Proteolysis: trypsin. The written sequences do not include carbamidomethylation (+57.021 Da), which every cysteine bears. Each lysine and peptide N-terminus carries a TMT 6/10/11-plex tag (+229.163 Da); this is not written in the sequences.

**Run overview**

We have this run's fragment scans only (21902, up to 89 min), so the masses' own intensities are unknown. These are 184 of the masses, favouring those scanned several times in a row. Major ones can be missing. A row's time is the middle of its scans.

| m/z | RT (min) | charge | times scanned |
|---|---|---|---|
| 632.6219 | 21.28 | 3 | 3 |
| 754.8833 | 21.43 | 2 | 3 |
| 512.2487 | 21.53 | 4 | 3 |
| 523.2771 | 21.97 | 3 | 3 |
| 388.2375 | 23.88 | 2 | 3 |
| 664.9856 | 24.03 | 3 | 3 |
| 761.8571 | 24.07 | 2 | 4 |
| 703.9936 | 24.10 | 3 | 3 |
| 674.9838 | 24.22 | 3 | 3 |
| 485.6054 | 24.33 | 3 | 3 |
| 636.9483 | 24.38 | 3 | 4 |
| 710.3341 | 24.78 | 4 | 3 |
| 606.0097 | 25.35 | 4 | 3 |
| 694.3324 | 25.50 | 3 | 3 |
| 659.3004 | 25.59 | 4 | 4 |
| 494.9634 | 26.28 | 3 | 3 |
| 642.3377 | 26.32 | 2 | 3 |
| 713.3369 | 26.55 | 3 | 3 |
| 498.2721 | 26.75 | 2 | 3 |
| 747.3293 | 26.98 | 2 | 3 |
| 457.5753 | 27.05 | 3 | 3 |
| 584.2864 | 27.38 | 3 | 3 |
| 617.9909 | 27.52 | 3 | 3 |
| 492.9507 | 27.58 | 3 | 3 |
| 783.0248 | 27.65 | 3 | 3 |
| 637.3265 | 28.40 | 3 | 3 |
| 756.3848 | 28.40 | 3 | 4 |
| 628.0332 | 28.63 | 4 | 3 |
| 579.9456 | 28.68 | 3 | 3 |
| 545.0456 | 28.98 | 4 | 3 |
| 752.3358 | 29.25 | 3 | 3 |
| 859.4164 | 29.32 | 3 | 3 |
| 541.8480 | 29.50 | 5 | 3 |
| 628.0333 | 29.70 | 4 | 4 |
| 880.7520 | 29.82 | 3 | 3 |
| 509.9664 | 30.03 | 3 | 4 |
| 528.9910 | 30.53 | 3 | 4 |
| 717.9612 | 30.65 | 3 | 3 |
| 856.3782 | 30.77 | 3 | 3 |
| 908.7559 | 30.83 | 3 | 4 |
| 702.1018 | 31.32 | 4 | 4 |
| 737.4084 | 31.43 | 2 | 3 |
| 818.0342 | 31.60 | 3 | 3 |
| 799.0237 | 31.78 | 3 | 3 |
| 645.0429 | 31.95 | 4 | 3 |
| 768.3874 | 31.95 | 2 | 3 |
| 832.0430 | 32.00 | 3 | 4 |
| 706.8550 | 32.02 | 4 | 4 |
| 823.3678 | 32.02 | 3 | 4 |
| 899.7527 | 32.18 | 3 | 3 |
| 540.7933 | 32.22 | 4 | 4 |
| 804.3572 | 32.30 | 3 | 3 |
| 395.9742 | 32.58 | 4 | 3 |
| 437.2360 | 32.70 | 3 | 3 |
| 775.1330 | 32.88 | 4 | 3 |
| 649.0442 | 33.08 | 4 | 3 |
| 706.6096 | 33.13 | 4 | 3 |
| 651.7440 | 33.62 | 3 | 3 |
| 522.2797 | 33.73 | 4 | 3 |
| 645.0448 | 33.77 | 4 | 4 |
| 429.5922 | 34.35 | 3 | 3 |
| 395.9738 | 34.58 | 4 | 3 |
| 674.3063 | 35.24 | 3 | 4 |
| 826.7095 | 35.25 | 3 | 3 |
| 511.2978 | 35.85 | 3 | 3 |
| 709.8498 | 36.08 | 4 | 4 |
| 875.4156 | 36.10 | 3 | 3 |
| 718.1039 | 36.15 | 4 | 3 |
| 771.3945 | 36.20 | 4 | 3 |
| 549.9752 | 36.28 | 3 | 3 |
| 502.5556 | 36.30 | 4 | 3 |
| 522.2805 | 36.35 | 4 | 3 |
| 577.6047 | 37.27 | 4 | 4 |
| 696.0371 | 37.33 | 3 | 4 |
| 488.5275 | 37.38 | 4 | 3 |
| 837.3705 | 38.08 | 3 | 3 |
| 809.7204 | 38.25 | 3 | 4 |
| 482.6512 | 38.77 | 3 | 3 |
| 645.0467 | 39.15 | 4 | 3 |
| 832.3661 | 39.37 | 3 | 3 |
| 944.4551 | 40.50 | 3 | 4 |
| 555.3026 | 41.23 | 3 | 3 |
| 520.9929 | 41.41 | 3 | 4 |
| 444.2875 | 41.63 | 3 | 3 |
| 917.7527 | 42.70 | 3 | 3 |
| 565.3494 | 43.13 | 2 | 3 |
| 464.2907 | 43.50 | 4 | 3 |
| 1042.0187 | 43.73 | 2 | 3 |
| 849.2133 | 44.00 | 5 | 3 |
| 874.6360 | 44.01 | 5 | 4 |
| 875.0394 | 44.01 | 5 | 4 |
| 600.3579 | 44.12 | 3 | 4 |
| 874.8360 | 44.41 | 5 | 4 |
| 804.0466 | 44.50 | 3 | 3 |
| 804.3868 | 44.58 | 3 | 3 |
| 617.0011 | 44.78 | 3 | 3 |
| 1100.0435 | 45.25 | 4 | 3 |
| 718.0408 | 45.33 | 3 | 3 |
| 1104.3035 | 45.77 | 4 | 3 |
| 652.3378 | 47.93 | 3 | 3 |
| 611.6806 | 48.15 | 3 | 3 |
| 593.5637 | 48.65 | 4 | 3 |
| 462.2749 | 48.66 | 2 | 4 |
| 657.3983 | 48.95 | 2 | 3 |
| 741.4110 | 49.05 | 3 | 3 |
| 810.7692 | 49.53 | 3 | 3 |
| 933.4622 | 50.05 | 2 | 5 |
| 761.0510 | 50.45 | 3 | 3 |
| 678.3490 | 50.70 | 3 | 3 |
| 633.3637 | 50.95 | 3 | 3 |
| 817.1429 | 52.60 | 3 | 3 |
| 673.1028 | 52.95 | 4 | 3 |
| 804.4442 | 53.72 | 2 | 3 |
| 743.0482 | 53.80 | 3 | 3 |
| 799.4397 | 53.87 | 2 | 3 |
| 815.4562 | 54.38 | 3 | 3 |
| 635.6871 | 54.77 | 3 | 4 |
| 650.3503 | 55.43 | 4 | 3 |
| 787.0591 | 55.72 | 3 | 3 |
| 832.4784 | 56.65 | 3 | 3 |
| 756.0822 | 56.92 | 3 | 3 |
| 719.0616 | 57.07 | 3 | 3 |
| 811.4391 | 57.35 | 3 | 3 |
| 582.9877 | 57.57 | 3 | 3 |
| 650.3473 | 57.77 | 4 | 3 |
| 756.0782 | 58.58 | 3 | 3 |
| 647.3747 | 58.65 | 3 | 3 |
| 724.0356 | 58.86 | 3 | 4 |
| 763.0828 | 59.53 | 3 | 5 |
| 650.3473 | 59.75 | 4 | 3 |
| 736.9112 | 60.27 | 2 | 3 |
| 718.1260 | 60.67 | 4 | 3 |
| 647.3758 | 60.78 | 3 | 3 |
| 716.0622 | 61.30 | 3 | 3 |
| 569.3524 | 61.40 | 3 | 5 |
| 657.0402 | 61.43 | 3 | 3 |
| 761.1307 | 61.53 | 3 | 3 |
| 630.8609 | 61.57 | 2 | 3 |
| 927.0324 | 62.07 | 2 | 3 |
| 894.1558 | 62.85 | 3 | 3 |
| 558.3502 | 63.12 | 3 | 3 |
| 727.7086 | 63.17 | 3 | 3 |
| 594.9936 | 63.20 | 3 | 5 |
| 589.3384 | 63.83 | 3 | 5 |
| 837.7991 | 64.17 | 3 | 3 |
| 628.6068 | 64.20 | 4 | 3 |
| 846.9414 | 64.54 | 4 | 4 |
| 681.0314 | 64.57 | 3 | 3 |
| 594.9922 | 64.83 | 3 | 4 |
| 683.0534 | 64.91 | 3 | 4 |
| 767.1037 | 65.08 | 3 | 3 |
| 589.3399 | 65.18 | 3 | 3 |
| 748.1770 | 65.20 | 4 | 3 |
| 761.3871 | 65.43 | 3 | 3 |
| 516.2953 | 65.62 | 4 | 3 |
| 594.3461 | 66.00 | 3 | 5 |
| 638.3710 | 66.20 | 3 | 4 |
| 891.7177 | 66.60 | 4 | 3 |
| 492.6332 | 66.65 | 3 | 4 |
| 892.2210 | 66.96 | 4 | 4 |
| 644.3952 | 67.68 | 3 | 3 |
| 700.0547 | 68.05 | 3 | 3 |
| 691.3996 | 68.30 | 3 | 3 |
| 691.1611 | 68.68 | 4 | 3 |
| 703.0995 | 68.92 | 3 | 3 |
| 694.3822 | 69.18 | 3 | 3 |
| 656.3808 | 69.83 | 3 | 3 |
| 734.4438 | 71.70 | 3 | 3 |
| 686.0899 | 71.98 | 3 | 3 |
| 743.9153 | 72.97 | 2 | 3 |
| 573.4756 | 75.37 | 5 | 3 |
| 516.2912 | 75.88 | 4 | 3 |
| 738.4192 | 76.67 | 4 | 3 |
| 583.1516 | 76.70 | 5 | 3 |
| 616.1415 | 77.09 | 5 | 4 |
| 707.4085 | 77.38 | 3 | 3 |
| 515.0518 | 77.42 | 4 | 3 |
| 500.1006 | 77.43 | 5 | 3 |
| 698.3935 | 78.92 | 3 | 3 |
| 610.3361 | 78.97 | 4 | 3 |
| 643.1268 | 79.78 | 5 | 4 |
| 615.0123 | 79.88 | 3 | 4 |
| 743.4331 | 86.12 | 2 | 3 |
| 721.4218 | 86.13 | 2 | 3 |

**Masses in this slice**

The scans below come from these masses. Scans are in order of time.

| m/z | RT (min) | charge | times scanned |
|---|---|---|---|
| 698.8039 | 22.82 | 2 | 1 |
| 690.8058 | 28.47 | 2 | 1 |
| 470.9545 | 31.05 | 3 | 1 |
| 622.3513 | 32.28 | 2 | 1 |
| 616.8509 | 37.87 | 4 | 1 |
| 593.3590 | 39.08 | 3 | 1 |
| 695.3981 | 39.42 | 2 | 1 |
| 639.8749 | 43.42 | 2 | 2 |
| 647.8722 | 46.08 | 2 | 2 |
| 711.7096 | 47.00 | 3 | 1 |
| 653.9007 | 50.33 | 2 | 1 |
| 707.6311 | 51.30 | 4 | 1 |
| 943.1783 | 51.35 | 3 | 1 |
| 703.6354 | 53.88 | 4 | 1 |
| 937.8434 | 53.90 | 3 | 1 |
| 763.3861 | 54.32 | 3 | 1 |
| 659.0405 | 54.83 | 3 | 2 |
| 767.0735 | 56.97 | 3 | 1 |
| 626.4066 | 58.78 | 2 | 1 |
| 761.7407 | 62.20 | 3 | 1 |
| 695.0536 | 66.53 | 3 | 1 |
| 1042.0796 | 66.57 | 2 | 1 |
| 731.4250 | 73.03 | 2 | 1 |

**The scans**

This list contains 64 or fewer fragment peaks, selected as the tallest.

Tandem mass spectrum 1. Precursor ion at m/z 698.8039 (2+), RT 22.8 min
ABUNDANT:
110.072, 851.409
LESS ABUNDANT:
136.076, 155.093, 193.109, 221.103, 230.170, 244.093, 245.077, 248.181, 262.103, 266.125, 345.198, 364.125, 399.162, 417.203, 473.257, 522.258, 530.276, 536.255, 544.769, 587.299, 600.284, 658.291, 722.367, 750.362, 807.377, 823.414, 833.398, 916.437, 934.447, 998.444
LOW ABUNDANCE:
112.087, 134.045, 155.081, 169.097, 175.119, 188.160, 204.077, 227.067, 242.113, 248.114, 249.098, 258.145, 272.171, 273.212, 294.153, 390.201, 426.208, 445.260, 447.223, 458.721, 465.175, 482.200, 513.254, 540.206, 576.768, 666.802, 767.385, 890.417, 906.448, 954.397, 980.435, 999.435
Best candidate: DQGGYTM(+15.99)HQD
Conf.: secure
Annotated peaks: 110.072 immonium H, 851.409 b6, 934.447 b7-64, 750.362 b5, 587.299 b4, 244.093 y2-18, 722.367 a5, 399.162 y3, 833.398 b6-18, 245.077 y2-17, 136.076 immonium Y, 345.198 b1, 266.125 int(HQ), 230.170 whole tag, 998.444 b7, 262.103 y2, 823.414 a6, 473.257 b2, 530.276 b3, 445.260 a2, 666.802 parent-64^2, 134.045 y1, 980.435 b7-18, 482.200 y4-64, 513.254 b3-17

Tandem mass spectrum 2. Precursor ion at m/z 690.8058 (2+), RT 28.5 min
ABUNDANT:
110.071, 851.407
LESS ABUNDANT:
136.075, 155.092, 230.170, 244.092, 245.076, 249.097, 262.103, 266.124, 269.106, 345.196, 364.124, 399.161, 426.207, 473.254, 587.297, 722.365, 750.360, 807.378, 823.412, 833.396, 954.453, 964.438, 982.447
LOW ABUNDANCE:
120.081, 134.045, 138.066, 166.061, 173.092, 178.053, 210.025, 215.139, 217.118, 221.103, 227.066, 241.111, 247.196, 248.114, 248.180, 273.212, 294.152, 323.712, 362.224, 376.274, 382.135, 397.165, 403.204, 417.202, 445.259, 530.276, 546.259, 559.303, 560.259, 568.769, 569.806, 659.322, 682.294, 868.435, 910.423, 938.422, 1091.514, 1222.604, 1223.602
Compared with scan 1, the neutral mass is about 16.00 Da lighter. The peaks in common include that scan's b2, b3, b4, b5, b6, y1, y2 and y3. Shifted by that mass: that scan's b7 to 982.447.
Best candidate: DQGGYTMHQD
Conf.: secure
Annotated peaks: 110.071 immonium H, 851.407 b6, 750.360 b5, 833.396 b6-18, 587.297 b4, 982.447 b7, 244.092 y2-18, 245.076 y2-17, 722.365 a5, 345.196 b1, 399.161 y3, 266.124 int(HQ), 823.412 a6, 230.170 whole tag, 954.453 a7, 136.075 immonium Y, 964.438 b7-18, 473.254 b2, 269.106 int(MH), 262.103 y2, 530.276 b3, 134.045 y1, 241.111 int(MH-28), 445.259 a2, 682.294 parent-17^2, 559.303 a4, 560.259 b8^2, 397.165 int(MHQ), 382.135 y3-17

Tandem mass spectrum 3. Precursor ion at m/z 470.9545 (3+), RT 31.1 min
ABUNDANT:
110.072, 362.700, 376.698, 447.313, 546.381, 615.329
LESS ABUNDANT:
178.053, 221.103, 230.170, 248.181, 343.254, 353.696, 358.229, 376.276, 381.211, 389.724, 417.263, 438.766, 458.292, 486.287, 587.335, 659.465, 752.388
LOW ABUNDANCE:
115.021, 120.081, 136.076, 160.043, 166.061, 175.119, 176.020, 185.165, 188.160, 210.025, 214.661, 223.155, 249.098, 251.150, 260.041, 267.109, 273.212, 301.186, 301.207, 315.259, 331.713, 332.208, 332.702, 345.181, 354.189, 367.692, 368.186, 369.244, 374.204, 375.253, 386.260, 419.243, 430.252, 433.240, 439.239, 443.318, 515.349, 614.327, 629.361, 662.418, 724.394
Best candidate: AGQEHLVAK
Conf.: secure
Annotated peaks: 110.072 immonium H, 615.329 b4, 376.698 b5^2, 447.313 y2, 546.381 y3, 230.170 whole tag, 376.276 y1, 486.287 b3, 587.335 a4, 659.465 y4, 358.229 b2, 752.388 b5, 458.292 a3, 724.394 a5, 433.240 b6^2, 301.207 b1, 368.186 b5-17^2, 223.155 int(HL-28), 251.150 int(HL), 267.109 int(EH), 367.692 b5-18^2, 249.098 int(EH-18), 273.212 a1

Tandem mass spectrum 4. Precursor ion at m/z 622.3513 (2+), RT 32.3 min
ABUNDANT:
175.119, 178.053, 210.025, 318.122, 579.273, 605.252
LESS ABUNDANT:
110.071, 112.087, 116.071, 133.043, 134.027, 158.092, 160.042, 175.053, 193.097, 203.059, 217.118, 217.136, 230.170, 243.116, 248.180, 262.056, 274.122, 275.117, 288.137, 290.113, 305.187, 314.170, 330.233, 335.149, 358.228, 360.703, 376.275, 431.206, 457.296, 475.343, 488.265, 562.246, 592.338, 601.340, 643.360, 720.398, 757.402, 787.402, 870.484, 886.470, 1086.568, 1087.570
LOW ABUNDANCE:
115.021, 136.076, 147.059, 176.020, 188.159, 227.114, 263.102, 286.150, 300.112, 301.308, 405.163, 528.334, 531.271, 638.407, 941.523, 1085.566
Best candidate: QVADNLAQR
Conf.: secure
Annotated peaks: 175.119 y1, 358.228 b1, 601.340 y5, 230.170 whole tag, 757.402 b5, 158.092 y1-17, 643.360 b4, 112.087 immonium R-17, 330.233 a1, 457.296 b2, 870.484 b6, 886.470 y8, 787.402 y7, 286.150 y2-17, 528.334 b3, 941.523 b7

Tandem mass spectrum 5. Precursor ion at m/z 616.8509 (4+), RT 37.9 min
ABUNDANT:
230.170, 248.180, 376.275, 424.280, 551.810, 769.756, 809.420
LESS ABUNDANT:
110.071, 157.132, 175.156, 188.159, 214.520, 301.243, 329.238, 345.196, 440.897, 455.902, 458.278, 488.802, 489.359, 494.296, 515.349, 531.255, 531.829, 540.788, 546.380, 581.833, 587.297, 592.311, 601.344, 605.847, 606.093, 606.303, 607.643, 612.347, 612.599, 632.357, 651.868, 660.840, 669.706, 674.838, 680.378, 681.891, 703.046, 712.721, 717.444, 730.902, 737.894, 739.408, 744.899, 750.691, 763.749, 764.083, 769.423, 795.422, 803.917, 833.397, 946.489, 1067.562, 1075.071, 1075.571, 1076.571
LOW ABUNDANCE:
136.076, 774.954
Best candidate: VEGKDDVTGEELTTRK
Conf.: secure
Annotated peaks: 230.170 whole tag, 376.275 y1, 551.810 b6^2, 424.280 y5^2, 809.420 b11^2, 681.891 y10^2, 744.899 b10^2, 494.296 b5^2, 488.802 y6^2, 717.444 y4-17, 739.408 y11^2, 329.238 b1, 612.599 parent-17^4, 458.278 b2, 712.721 y15^3, 601.344 b7^2, 301.243 a1, 669.706 y14^3, 680.378 b9^2, 612.347 parent-18^4, 632.357 y9^2, 515.349 y2-17, 651.868 b8^2, 581.833 y8^2

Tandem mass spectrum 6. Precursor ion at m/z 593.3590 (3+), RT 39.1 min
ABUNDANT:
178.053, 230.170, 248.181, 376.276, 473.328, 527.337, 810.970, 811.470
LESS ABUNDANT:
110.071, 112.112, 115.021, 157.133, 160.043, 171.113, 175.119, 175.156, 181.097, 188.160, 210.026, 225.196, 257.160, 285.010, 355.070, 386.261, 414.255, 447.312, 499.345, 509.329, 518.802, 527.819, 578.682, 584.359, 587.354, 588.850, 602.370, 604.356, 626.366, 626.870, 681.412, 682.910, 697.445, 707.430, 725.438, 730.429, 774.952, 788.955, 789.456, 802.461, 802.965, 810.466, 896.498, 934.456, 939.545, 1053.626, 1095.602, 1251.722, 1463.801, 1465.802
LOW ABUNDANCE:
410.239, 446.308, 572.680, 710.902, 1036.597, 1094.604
Best candidate: PSLPTPPTREPK
Conf.: secure
Annotated peaks: 230.170 whole tag, 473.328 y2, 527.337 b3, 376.276 y1, 518.802 y7-17^2, 725.438 b5, 414.255 b2, 1251.722 y9, 626.870 y9^2 isotope, 626.366 y9^2, 499.345 a3, 707.430 b5-18, 1053.626 y7, 509.329 b3-18, 697.445 a5, 588.850 b9^2, 584.359 y3-18, 602.370 y3, 587.354 parent-18^3, 939.545 y6-17, 682.910 y10^2, 386.261 a2, 1036.597 y7-17

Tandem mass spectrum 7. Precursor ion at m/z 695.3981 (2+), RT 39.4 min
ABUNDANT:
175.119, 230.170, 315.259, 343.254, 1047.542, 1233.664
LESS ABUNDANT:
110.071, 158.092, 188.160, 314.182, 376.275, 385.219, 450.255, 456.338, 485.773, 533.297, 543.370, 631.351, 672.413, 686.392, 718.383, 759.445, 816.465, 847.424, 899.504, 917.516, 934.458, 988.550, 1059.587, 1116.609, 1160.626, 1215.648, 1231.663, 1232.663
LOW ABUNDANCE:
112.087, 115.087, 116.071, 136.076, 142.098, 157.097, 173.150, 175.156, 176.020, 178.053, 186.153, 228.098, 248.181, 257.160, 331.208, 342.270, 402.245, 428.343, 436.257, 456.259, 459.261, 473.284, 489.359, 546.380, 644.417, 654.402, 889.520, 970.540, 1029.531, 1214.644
Best candidate: IISESGTAAGVR
Conf.: uncertain
Could also be: ILSESGTAAGVR (uncertain)
The sequence fits with Ile and with Leu.
Annotated peaks (top candidate): 230.170 whole tag, 343.254 b1, 315.259 a1, 1047.542 y11, 175.119 y1, 934.458 y10, 718.383 y8, 456.338 b2, 158.092 y1-17, 672.413 b4, 314.182 y3-17, 1116.609 b10, 543.370 b3, 917.516 b7, 816.465 b6, 988.550 b8, 686.392 parent-18^2, 847.424 y9, 759.445 b5, 899.504 b7-18, 1059.587 b9, 385.219 y4-17, 631.351 y7, 257.160 y2-17, 402.245 y4, 428.343 a2, 331.208 y3, 644.417 a4, 473.284 y5, 112.087 immonium R-17, 970.540 b8-18, 1029.531 y11-18, 889.520 a7, 157.097 int(GV), 654.402 b4-18, 456.259 y5-17

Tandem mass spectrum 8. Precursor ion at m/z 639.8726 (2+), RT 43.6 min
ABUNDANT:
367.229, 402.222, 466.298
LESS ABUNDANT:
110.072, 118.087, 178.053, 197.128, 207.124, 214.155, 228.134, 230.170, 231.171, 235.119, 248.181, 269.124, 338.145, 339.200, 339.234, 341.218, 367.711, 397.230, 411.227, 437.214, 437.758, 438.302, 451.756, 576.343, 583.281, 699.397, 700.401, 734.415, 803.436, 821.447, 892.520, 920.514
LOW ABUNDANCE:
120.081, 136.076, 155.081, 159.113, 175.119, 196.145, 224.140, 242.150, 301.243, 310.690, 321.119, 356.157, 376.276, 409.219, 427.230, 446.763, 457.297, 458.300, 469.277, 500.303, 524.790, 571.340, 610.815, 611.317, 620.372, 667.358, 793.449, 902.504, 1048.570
Best candidate: HVPGGGSVQIV
Conf.: secure
Annotated peaks: 466.298 b2, 402.222 b7-18^2, 367.229 b1, 411.227 b7^2, 821.447 b7, 803.436 b7-18, 230.170 whole tag, 367.711 b6^2, 451.756 b8-18^2, 438.302 a2, 920.514 b8, 110.072 immonium H, 734.415 b6, 231.171 y2, 228.134 int(VQ), 118.087 y1, 892.520 a8, 214.155 int(QI-28), 197.128 int(VP), 269.124 int(PGGG), 339.234 a1, 339.200 b5^2, 341.218 y3-18, 1048.570 b9, 356.157 int(PGGGS), 793.449 a7, 242.150 int(QI), 902.504 b8-18, 458.300 y4, 524.790 b9^2, 620.372 b4, 155.081 int(PG)

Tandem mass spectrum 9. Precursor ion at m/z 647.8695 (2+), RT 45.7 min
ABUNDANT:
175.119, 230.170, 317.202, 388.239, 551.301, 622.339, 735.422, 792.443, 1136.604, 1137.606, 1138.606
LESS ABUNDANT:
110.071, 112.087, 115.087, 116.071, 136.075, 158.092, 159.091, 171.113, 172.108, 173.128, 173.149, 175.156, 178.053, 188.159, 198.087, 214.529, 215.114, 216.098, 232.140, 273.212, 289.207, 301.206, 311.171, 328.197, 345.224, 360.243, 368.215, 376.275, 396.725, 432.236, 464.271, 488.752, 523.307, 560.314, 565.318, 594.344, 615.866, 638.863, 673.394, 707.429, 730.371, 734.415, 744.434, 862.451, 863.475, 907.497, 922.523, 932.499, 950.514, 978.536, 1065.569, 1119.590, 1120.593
Best candidate: SAYALGASLGR
Conf.: secure
Annotated peaks: 230.170 whole tag, 622.339 b4, 175.119 y1, 792.443 b6, 551.301 b3, 317.202 b1, 388.239 b2, 735.422 b5, 158.092 y1-17, 863.475 b7, 744.434 y8, 215.114 y2-17, 907.497 y9, 950.514 b8, 560.314 y6, 978.536 y10, 360.243 a2, 638.863 parent-18^2, 289.207 a1, 673.394 y7, 112.087 immonium R-17, 136.075 immonium Y, 523.307 a3, 328.197 y3-17, 932.499 b8-18, 232.140 y2, 198.087 int(GAS-18), 345.224 y3, 594.344 a4, 707.429 a5, 171.113 int(LG), 216.098 int(GAS), 922.523 a8

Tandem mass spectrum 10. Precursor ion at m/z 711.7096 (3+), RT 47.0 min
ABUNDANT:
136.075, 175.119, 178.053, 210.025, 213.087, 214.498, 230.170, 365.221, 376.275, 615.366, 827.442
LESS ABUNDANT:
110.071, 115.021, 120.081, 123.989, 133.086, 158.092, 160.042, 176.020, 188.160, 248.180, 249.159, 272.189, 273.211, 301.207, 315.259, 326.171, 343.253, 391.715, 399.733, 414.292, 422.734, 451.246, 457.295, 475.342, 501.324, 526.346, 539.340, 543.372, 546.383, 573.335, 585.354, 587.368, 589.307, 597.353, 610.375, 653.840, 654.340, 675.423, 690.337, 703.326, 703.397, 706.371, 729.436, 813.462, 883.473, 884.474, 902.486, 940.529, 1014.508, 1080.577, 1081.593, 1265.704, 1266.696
Best candidate: ALSNPDLYEGDGELRVR
Conf.: secure
Annotated peaks: 230.170 whole tag, 365.221 y6^2, 615.366 b4, 827.442 b6, 136.075 immonium Y, 213.087 int(PD), 175.119 y1, 272.189 y4^2, 301.207 b1, 414.292 b2, 501.324 b3, 729.436 y6, 940.529 b7, 451.246 y8^2, 597.353 b4-18, 273.211 a1, 422.734 y7^2, 587.368 a4, 326.171 int(PDL), 654.340 y11^2 isotope, 526.346 y4-17, 653.840 y11^2, 158.092 y1-17, 543.372 y4, 883.473 y8-18

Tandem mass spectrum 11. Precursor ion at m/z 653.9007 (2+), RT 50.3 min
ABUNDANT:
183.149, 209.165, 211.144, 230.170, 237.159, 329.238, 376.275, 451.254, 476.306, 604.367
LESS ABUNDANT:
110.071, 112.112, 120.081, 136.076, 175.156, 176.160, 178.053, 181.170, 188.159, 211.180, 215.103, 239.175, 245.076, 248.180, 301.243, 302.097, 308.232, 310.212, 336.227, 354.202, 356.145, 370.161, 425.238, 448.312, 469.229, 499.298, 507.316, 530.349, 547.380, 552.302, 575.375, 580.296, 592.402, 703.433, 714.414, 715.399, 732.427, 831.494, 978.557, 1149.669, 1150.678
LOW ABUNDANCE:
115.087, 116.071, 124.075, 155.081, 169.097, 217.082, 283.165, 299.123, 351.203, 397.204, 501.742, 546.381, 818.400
Best candidate: VFVQPMK
Conf.: secure
Annotated peaks: 230.170 whole tag, 604.367 y3, 376.275 y1, 329.238 b1, 476.306 b2, 301.243 a1, 703.433 b4, 575.375 b3, 715.399 y4-17, 120.081 immonium F, 547.380 a3, 732.427 y4, 978.557 y6, 714.414 y4-18, 507.316 y2, 831.494 y5, 448.312 a2

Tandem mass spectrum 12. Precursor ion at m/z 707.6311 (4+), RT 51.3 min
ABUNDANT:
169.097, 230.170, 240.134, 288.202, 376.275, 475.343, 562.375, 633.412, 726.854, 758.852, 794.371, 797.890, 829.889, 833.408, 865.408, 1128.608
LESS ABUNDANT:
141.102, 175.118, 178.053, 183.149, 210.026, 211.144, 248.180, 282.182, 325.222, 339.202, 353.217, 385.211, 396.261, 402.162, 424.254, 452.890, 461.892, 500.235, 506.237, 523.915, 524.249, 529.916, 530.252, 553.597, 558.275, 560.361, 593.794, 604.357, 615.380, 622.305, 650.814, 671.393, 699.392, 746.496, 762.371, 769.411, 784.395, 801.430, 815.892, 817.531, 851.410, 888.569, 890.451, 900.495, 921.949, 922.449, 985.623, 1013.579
Best candidate: GGGRPDM(+15.99)AQAGGTDAAALPAALASVK
Conf.: secure
Annotated peaks: 758.852 b14^2, 376.275 y1, 562.375 y3, 633.412 y4, 865.408 b17^2, 240.134 int(PAA), 829.889 b16^2, 794.371 b15^2, 169.097 int(PA), 475.343 y2, 230.170 whole tag, 985.623 y8, 746.496 y5, 141.102 int(PA-28), 593.794 b10^2, 922.449 b18^2 isotope, 622.305 b11^2, 650.814 b12^2, 817.531 y6, 353.217 int(AALP), 921.949 b18^2, 558.275 b9^2, 769.411 b6, 888.569 y7, 385.211 b6^2, 424.254 int(PAALA), 183.149 int(LP-28), 282.182 int(ALP), 211.144 int(LP)
Looks chimeric with: GTLGQDVIDIR [z=2] - 175.118 y1, 288.202 y2, 615.380 y5, 801.430 b6, 900.495 b7, 1013.579 b8, 1128.608 b9

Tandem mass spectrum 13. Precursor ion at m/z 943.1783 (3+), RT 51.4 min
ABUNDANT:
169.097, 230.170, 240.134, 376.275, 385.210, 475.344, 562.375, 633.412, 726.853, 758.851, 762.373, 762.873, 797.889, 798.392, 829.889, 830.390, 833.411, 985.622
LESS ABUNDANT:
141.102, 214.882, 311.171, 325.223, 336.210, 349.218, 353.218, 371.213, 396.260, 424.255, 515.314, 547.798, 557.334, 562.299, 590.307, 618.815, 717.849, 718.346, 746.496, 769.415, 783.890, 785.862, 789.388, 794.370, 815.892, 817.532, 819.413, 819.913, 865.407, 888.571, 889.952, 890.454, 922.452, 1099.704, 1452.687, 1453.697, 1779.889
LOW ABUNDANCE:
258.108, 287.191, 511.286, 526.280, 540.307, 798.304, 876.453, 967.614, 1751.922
Same neutral mass as scan 12, at another charge and at about the same time. Recurring here: that scan's y1, y2, y3, y4, y5, y6, y7 and y8.
Best candidate: GGGRPDM(+15.99)AQAGGTDAAALPAALASVK
Conf.: secure
Annotated peaks: 376.275 y1, 633.412 y4, 562.375 y3, 985.622 y8, 240.134 int(PAA), 830.390 b16^2 isotope, 758.851 b14^2, 230.170 whole tag, 169.097 int(PA), 385.210 b6^2, 475.344 y2, 829.889 b16^2, 746.496 y5, 794.370 b15^2, 769.415 b6, 865.407 b17^2, 817.532 y6, 353.218 int(AALP), 141.102 int(PA-28), 888.571 y7, 424.255 int(PAALA), 785.862 b15-17^2, 557.334 b4, 511.286 int(PAALAS), 540.307 b4-17, 287.191 b1, 258.108 int(DAA), 967.614 y8-18

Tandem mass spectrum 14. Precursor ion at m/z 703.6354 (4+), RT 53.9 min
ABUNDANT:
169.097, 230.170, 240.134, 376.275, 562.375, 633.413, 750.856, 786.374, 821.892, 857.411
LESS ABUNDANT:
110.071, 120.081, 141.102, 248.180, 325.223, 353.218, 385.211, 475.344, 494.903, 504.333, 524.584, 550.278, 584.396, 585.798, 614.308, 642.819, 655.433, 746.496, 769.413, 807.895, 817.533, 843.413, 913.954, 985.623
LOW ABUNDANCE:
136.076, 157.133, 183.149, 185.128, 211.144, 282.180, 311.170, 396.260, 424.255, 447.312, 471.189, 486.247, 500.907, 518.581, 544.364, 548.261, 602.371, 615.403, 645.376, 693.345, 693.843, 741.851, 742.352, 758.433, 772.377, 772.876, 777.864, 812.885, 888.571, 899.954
Relative to scan 12, this peptide measures about 15.98 Da lighter. Recurring here: scan 12's y1, y2, y3, y4, y5, y6, y7 and y8. Shifted by that mass, divided by the ion's charge: scan 12's b9^2 to 550.278, b10^2 to 585.798, b11^2 to 614.308, b12^2 to 642.819, b14^2 to 750.856.
Best candidate: GGGRPDMAQAGGTDAAALPAALASVK
Conf.: secure
Annotated peaks: 750.856 b14^2, 857.411 b17^2, 821.892 b16^2, 786.374 b15^2, 376.275 y1, 562.375 y3, 633.413 y4, 240.134 int(PAA), 169.097 int(PA), 230.170 whole tag, 475.344 y2, 985.623 y8, 913.954 b18^2, 746.496 y5, 550.278 b9^2, 585.798 b10^2, 141.102 int(PA-28), 614.308 b11^2, 817.533 y6, 353.218 int(AALP), 385.211 b6^2, 642.819 b12^2, 769.413 b6, 424.255 int(PAALA), 157.133 int(AL-28), 888.571 y7, 693.843 b13^2 isotope, 211.144 int(LP), 615.403 y4-18, 693.345 b13^2, 544.364 y3-18, 183.149 int(LP-28), 742.352 b14-18^2 isotope, 282.180 int(ALP), 741.851 b14-18^2, 812.885 b16-18^2, 185.128 int(AL), 777.864 b15-17^2, 486.247 b8^2

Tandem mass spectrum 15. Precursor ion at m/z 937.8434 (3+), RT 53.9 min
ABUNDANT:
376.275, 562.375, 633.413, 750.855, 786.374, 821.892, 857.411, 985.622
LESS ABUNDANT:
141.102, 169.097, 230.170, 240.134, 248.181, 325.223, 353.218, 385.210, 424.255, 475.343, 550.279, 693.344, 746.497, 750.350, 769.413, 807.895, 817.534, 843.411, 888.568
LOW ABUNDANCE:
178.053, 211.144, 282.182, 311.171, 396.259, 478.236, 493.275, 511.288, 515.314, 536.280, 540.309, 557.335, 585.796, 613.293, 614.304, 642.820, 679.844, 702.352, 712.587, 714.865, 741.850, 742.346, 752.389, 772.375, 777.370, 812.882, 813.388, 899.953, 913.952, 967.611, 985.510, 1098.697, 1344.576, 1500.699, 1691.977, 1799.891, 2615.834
The same neutral mass as scan 14, in a different charge state and at about the same time. Recurring here: that scan's y1, y2, y3, y4, y5, y6, y7 and y8.
Best candidate: GGGRPDMAQAGGTDAAALPAALASVK
Conf.: secure
Annotated peaks: 750.855 b14^2, 786.374 b15^2, 821.892 b16^2, 376.275 y1, 857.411 b17^2, 985.622 y8, 633.413 y4, 562.375 y3, 240.134 int(PAA), 230.170 whole tag, 385.210 b6^2, 475.343 y2, 746.497 y5, 169.097 int(PA), 769.413 b6, 817.534 y6, 888.568 y7, 141.102 int(PA-28), 353.218 int(AALP), 550.279 b9^2, 693.344 b13^2, 424.255 int(PAALA), 742.346 b14-17^2, 752.389 b6-17, 913.952 b18^2, 614.304 b11^2, 1500.699 b14, 642.820 b12^2, 557.335 b4, 1098.697 y9, 585.796 b10^2, 813.388 b16-18^2 isotope, 540.309 b4-17, 777.370 b15-18^2, 211.144 int(LP), 812.882 b16-18^2, 967.611 y8-18, 741.850 b14-18^2, 511.288 int(PAALAS), 282.182 int(ALP)

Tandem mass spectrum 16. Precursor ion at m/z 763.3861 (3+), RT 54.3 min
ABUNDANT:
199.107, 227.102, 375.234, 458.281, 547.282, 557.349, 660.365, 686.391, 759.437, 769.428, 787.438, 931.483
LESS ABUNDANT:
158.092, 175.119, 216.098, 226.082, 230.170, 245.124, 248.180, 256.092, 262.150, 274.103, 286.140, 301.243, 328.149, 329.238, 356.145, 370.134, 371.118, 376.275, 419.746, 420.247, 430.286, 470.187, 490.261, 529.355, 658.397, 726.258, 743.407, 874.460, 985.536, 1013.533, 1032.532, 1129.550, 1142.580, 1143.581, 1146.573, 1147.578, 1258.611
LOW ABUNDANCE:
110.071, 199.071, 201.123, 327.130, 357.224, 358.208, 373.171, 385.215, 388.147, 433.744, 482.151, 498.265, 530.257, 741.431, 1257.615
Best candidate: VEVETPEENTGDVIGDLSR
Conf.: secure
Annotated peaks: 787.438 b5, 686.391 b4, 375.234 y3, 458.281 b2, 547.282 y5, 759.437 y7, 227.102 int(PE), 660.365 y6, 557.349 b3, 931.483 y9, 769.428 b5-18, 199.107 int(TP), 175.119 y1, 230.170 whole tag, 356.145 int(PEE), 329.238 b1, 1013.533 b7, 874.460 y8, 658.397 a4, 216.098 int(NT), 470.187 int(PEEN), 262.150 y2, 1032.532 y10, 301.243 a1, 1143.581 b8 isotope, 529.355 a3, 274.103 int(TGD), 245.124 y2-17, 1142.580 b8, 286.140 int(IGD), 490.261 y4, 1147.578 y11 isotope, 158.092 y1-17, 430.286 a2, 1146.573 y11, 256.092 int(TGD-18), 1129.550 y11-17, 328.149 int(ETP), 1258.611 y12-18 isotope, 985.536 a7, 373.171 int(TGDV), 201.123 int(LS), 358.208 y3-17, 357.224 y3-18, 1257.615 y12-18, 530.257 y5-17, 388.147 int(NTGD), 741.431 y7-18

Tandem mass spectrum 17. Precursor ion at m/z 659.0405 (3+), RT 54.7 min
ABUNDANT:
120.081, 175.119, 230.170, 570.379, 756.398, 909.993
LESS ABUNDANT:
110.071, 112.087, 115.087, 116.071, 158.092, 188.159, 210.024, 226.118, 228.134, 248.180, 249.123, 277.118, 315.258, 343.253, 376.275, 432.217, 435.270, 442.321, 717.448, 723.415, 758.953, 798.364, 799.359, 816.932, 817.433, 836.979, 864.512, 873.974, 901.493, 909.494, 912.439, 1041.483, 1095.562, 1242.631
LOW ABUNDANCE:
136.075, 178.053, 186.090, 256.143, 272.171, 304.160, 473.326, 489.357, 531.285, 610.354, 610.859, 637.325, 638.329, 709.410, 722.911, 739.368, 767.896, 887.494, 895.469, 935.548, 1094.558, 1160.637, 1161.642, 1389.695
Best candidate: IVQFFAQRPQVQER
Conf.: secure
Annotated peaks: 120.081 immonium F, 230.170 whole tag, 175.119 y1, 756.398 y6, 570.379 b3, 343.253 b1, 717.448 b4, 442.321 b2, 315.258 a1, 226.118 int(PQ), 228.134 int(VQ), 158.092 y1-17, 112.087 immonium R-17, 816.932 y13^2, 864.512 b5, 1095.562 y9-17 isotope, 432.217 y3, 935.548 b6, 610.859 b8^2 isotope, 722.911 b10^2, 531.285 y4, 895.469 y7-17, 304.160 y2, 1094.558 y9-17, 610.354 b8^2, 739.368 y6-17

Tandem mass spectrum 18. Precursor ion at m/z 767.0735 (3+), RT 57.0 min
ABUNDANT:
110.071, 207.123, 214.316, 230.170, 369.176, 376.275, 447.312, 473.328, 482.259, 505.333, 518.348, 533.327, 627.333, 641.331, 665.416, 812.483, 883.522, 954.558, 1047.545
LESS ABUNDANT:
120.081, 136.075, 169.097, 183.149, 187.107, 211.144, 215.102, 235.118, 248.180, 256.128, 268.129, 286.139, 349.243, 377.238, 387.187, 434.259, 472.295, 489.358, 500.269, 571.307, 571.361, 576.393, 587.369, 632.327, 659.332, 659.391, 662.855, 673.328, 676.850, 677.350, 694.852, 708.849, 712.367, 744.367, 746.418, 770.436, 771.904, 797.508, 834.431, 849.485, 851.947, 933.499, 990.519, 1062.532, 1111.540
Best candidate: FGVPM(+15.99)GYGGPHAAFFAAK
Conf.: secure
Annotated peaks: 376.275 y1, 230.170 whole tag, 533.327 b3, 665.416 y4, 518.348 y3, 505.333 a3, 883.522 y6, 812.483 y5, 207.123 int(PH-28), 447.312 y2, 110.071 immonium H, 1047.545 b9-64, 954.558 y7, 136.075 immonium Y, 434.259 b2, 673.328 b11^2, 770.436 b6-64, 235.118 int(PH), 349.243 a1, 120.081 immonium F, 1111.540 b9, 990.519 b8-64, 708.849 b12^2, 933.499 b7-64, 744.367 b13^2, 377.238 b1, 834.431 b6

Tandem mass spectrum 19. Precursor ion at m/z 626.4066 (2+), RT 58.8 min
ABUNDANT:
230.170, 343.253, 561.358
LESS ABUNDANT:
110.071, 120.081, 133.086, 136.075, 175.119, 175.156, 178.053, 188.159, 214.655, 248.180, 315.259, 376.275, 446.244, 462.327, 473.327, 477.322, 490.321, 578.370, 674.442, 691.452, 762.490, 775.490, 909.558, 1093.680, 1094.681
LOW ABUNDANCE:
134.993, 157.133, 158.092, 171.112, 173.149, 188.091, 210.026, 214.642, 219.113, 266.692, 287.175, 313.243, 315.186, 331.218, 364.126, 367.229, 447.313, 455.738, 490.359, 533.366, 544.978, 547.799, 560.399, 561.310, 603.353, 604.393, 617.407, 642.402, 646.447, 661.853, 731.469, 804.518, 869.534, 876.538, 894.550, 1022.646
Best candidate: LFALTTK
Conf.: secure
Annotated peaks: 230.170 whole tag, 343.253 b1, 561.358 b3, 376.275 y1, 315.259 a1, 490.321 b2, 578.370 y3, 674.442 b4, 477.322 y2, 909.558 y6, 762.490 y5, 691.452 y4, 120.081 immonium F, 775.490 b5, 462.327 a2, 533.366 a3, 646.447 a4, 876.538 b6, 219.113 int(FA)

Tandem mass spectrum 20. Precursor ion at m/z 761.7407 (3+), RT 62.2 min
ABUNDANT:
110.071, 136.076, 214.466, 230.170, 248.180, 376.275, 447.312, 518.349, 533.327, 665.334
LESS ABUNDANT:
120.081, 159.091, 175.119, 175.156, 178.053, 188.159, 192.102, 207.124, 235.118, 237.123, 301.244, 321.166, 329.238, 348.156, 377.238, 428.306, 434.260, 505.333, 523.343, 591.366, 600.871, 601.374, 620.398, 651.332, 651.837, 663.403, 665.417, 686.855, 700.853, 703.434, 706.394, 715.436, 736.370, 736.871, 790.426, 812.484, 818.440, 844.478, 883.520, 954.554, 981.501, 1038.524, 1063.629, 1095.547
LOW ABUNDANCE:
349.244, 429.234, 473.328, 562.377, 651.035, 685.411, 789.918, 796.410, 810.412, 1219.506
Against scan 18, this peptide measures about 16.00 Da lighter. Shared peaks include that scan's b3, y1, y2, y3, y4, y5, y6 and y7. Shifted by that mass, divided by the ion's charge: that scan's b6 to 818.440, b9 to 1095.547, b11^2 to 665.334, b12^2 to 700.853, b13^2 to 736.370.
Best candidate: FGVPMGYGGPHAAFFAAK
Conf.: secure
Annotated peaks: 230.170 whole tag, 376.275 y1, 533.327 b3, 110.071 immonium H, 665.334 b11^2, 518.349 y3, 136.076 immonium Y, 447.312 y2, 665.417 y4, 1095.547 b9, 207.124 int(PH-28), 883.520 y6, 812.484 y5, 434.260 b2, 505.333 a3, 818.440 b6, 120.081 immonium F, 736.871 b13^2 isotope, 235.118 int(PH), 954.554 y7, 700.853 b12^2, 1038.524 b8, 736.370 b13^2, 377.238 b1, 981.501 b7, 349.244 a1

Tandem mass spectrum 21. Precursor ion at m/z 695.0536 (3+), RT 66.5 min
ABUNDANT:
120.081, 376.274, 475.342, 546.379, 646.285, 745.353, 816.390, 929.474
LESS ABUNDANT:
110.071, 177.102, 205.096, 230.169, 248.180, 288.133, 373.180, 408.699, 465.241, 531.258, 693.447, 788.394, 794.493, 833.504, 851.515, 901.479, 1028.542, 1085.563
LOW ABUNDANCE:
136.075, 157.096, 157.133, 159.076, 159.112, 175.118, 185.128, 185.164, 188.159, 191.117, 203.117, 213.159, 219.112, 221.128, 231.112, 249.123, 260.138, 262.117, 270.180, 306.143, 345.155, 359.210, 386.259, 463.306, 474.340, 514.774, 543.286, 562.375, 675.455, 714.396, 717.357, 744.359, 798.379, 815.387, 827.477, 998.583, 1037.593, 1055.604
Best candidate: EGDDVALVGFGTFAVK
Conf.: secure
Annotated peaks: 816.390 b6, 376.274 y1, 120.081 immonium F, 546.379 y3, 929.474 b7, 475.342 y2, 646.285 b4, 745.353 b5, 230.169 whole tag, 693.447 y4, 851.515 y6, 1085.563 b9, 531.258 b3, 1028.542 b8, 177.102 int(GF-28), 288.133 int(FGT-18), 788.394 a6, 205.096 int(GF), 901.479 a7, 794.493 y5, 833.504 y6-18, 1055.604 y8, 1037.593 y8-18, 221.128 int(TF-28), 159.076 int(GT), 306.143 int(FGT), 185.164 int(LV-28), 249.123 int(TF), 359.210 b1, 262.117 int(GFG), 270.180 int(LVG), 219.112 int(FA), 213.159 int(LV), 717.357 a5, 798.379 b6-18, 998.583 y7, 191.117 int(FA-28), 185.128 int(AL), 231.112 int(TF-18), 157.133 int(AL-28), 157.096 int(VG)

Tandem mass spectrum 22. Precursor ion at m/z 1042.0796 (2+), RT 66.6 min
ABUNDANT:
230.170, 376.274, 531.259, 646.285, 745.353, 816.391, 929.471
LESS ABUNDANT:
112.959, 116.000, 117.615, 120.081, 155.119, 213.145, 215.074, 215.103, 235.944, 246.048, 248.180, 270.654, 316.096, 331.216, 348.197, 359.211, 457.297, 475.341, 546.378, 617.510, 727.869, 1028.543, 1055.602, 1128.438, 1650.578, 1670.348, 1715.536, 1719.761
Same neutral mass as scan 21, at another charge and at about the same time. Recurring here: scan 21's b5, b6, b7, b8, y1, y2, y3 and y8.
Best candidate: EGDDVALVGFGTFAVK
Conf.: secure
Annotated peaks: 646.285 b4, 230.170 whole tag, 816.391 b6, 376.274 y1, 531.259 b3, 745.353 b5, 929.471 b7, 331.216 a1, 475.341 y2, 1055.602 y8, 359.211 b1, 215.103 int(DV), 546.378 y3, 120.081 immonium F, 1028.543 b8

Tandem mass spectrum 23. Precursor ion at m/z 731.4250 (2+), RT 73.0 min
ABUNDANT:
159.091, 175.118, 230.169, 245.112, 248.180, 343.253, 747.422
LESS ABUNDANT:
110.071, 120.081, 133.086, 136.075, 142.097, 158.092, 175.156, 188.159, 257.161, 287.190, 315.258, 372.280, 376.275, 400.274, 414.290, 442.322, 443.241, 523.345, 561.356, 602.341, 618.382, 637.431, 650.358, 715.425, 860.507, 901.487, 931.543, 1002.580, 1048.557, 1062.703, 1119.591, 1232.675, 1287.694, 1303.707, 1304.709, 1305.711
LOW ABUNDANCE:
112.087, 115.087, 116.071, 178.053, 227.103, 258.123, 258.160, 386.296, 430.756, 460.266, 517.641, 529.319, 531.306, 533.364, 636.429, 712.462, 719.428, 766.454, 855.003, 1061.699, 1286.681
Best candidate: LAFGELAAWVR
Conf.: secure
Annotated peaks: 230.169 whole tag, 343.253 b1, 159.091 immonium W, 175.118 y1, 747.422 b5, 315.258 a1, 1119.591 y10, 414.290 b2, 1002.580 b8, 931.543 b7, 860.507 b6, 120.081 immonium F, 1048.557 y9, 715.425 y6, 561.356 b3, 901.487 y8, 158.092 y1-17, 257.161 y2-17, 618.382 b4, 443.241 y3-17, 602.341 y5, 386.296 a2, 719.428 a5, 258.123 int(AW), 112.087 immonium R-17, 460.266 y3, 533.364 a3, 531.306 y4

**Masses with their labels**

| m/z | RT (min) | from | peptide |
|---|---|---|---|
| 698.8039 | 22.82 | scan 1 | DQGGYTM(+15.99)HQD |
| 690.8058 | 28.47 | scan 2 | DQGGYTMHQD |
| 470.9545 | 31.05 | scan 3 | AGQEHLVAK |
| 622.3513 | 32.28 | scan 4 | QVADNLAQR |
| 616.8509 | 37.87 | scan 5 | VEGKDDVTGEELTTRK |
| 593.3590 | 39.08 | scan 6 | PSLPTPPTREPK |
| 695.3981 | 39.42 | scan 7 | IISESGTAAGVR (I or L uncertain) |
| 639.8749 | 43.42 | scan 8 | HVPGGGSVQIV |
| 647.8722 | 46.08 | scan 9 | SAYALGASLGR |
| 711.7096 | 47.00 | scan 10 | ALSNPDLYEGDGELRVR |
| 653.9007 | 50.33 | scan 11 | VFVQPMK |
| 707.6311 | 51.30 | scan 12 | GGGRPDM(+15.99)AQAGGTDAAALPAALASVK |
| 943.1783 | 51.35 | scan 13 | GGGRPDM(+15.99)AQAGGTDAAALPAALASVK |
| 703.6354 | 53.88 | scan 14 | GGGRPDMAQAGGTDAAALPAALASVK |
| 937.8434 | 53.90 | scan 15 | GGGRPDMAQAGGTDAAALPAALASVK |
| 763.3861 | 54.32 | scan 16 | VEVETPEENTGDVIGDLSR |
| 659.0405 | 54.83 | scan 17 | IVQFFAQRPQVQER |
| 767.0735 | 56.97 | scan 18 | FGVPM(+15.99)GYGGPHAAFFAAK |
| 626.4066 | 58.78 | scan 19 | LFALTTK |
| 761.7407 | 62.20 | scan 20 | FGVPMGYGGPHAAFFAAK |
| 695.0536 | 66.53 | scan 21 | EGDDVALVGFGTFAVK |
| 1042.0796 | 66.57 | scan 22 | EGDDVALVGFGTFAVK |
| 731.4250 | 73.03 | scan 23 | LAFGELAAWVR |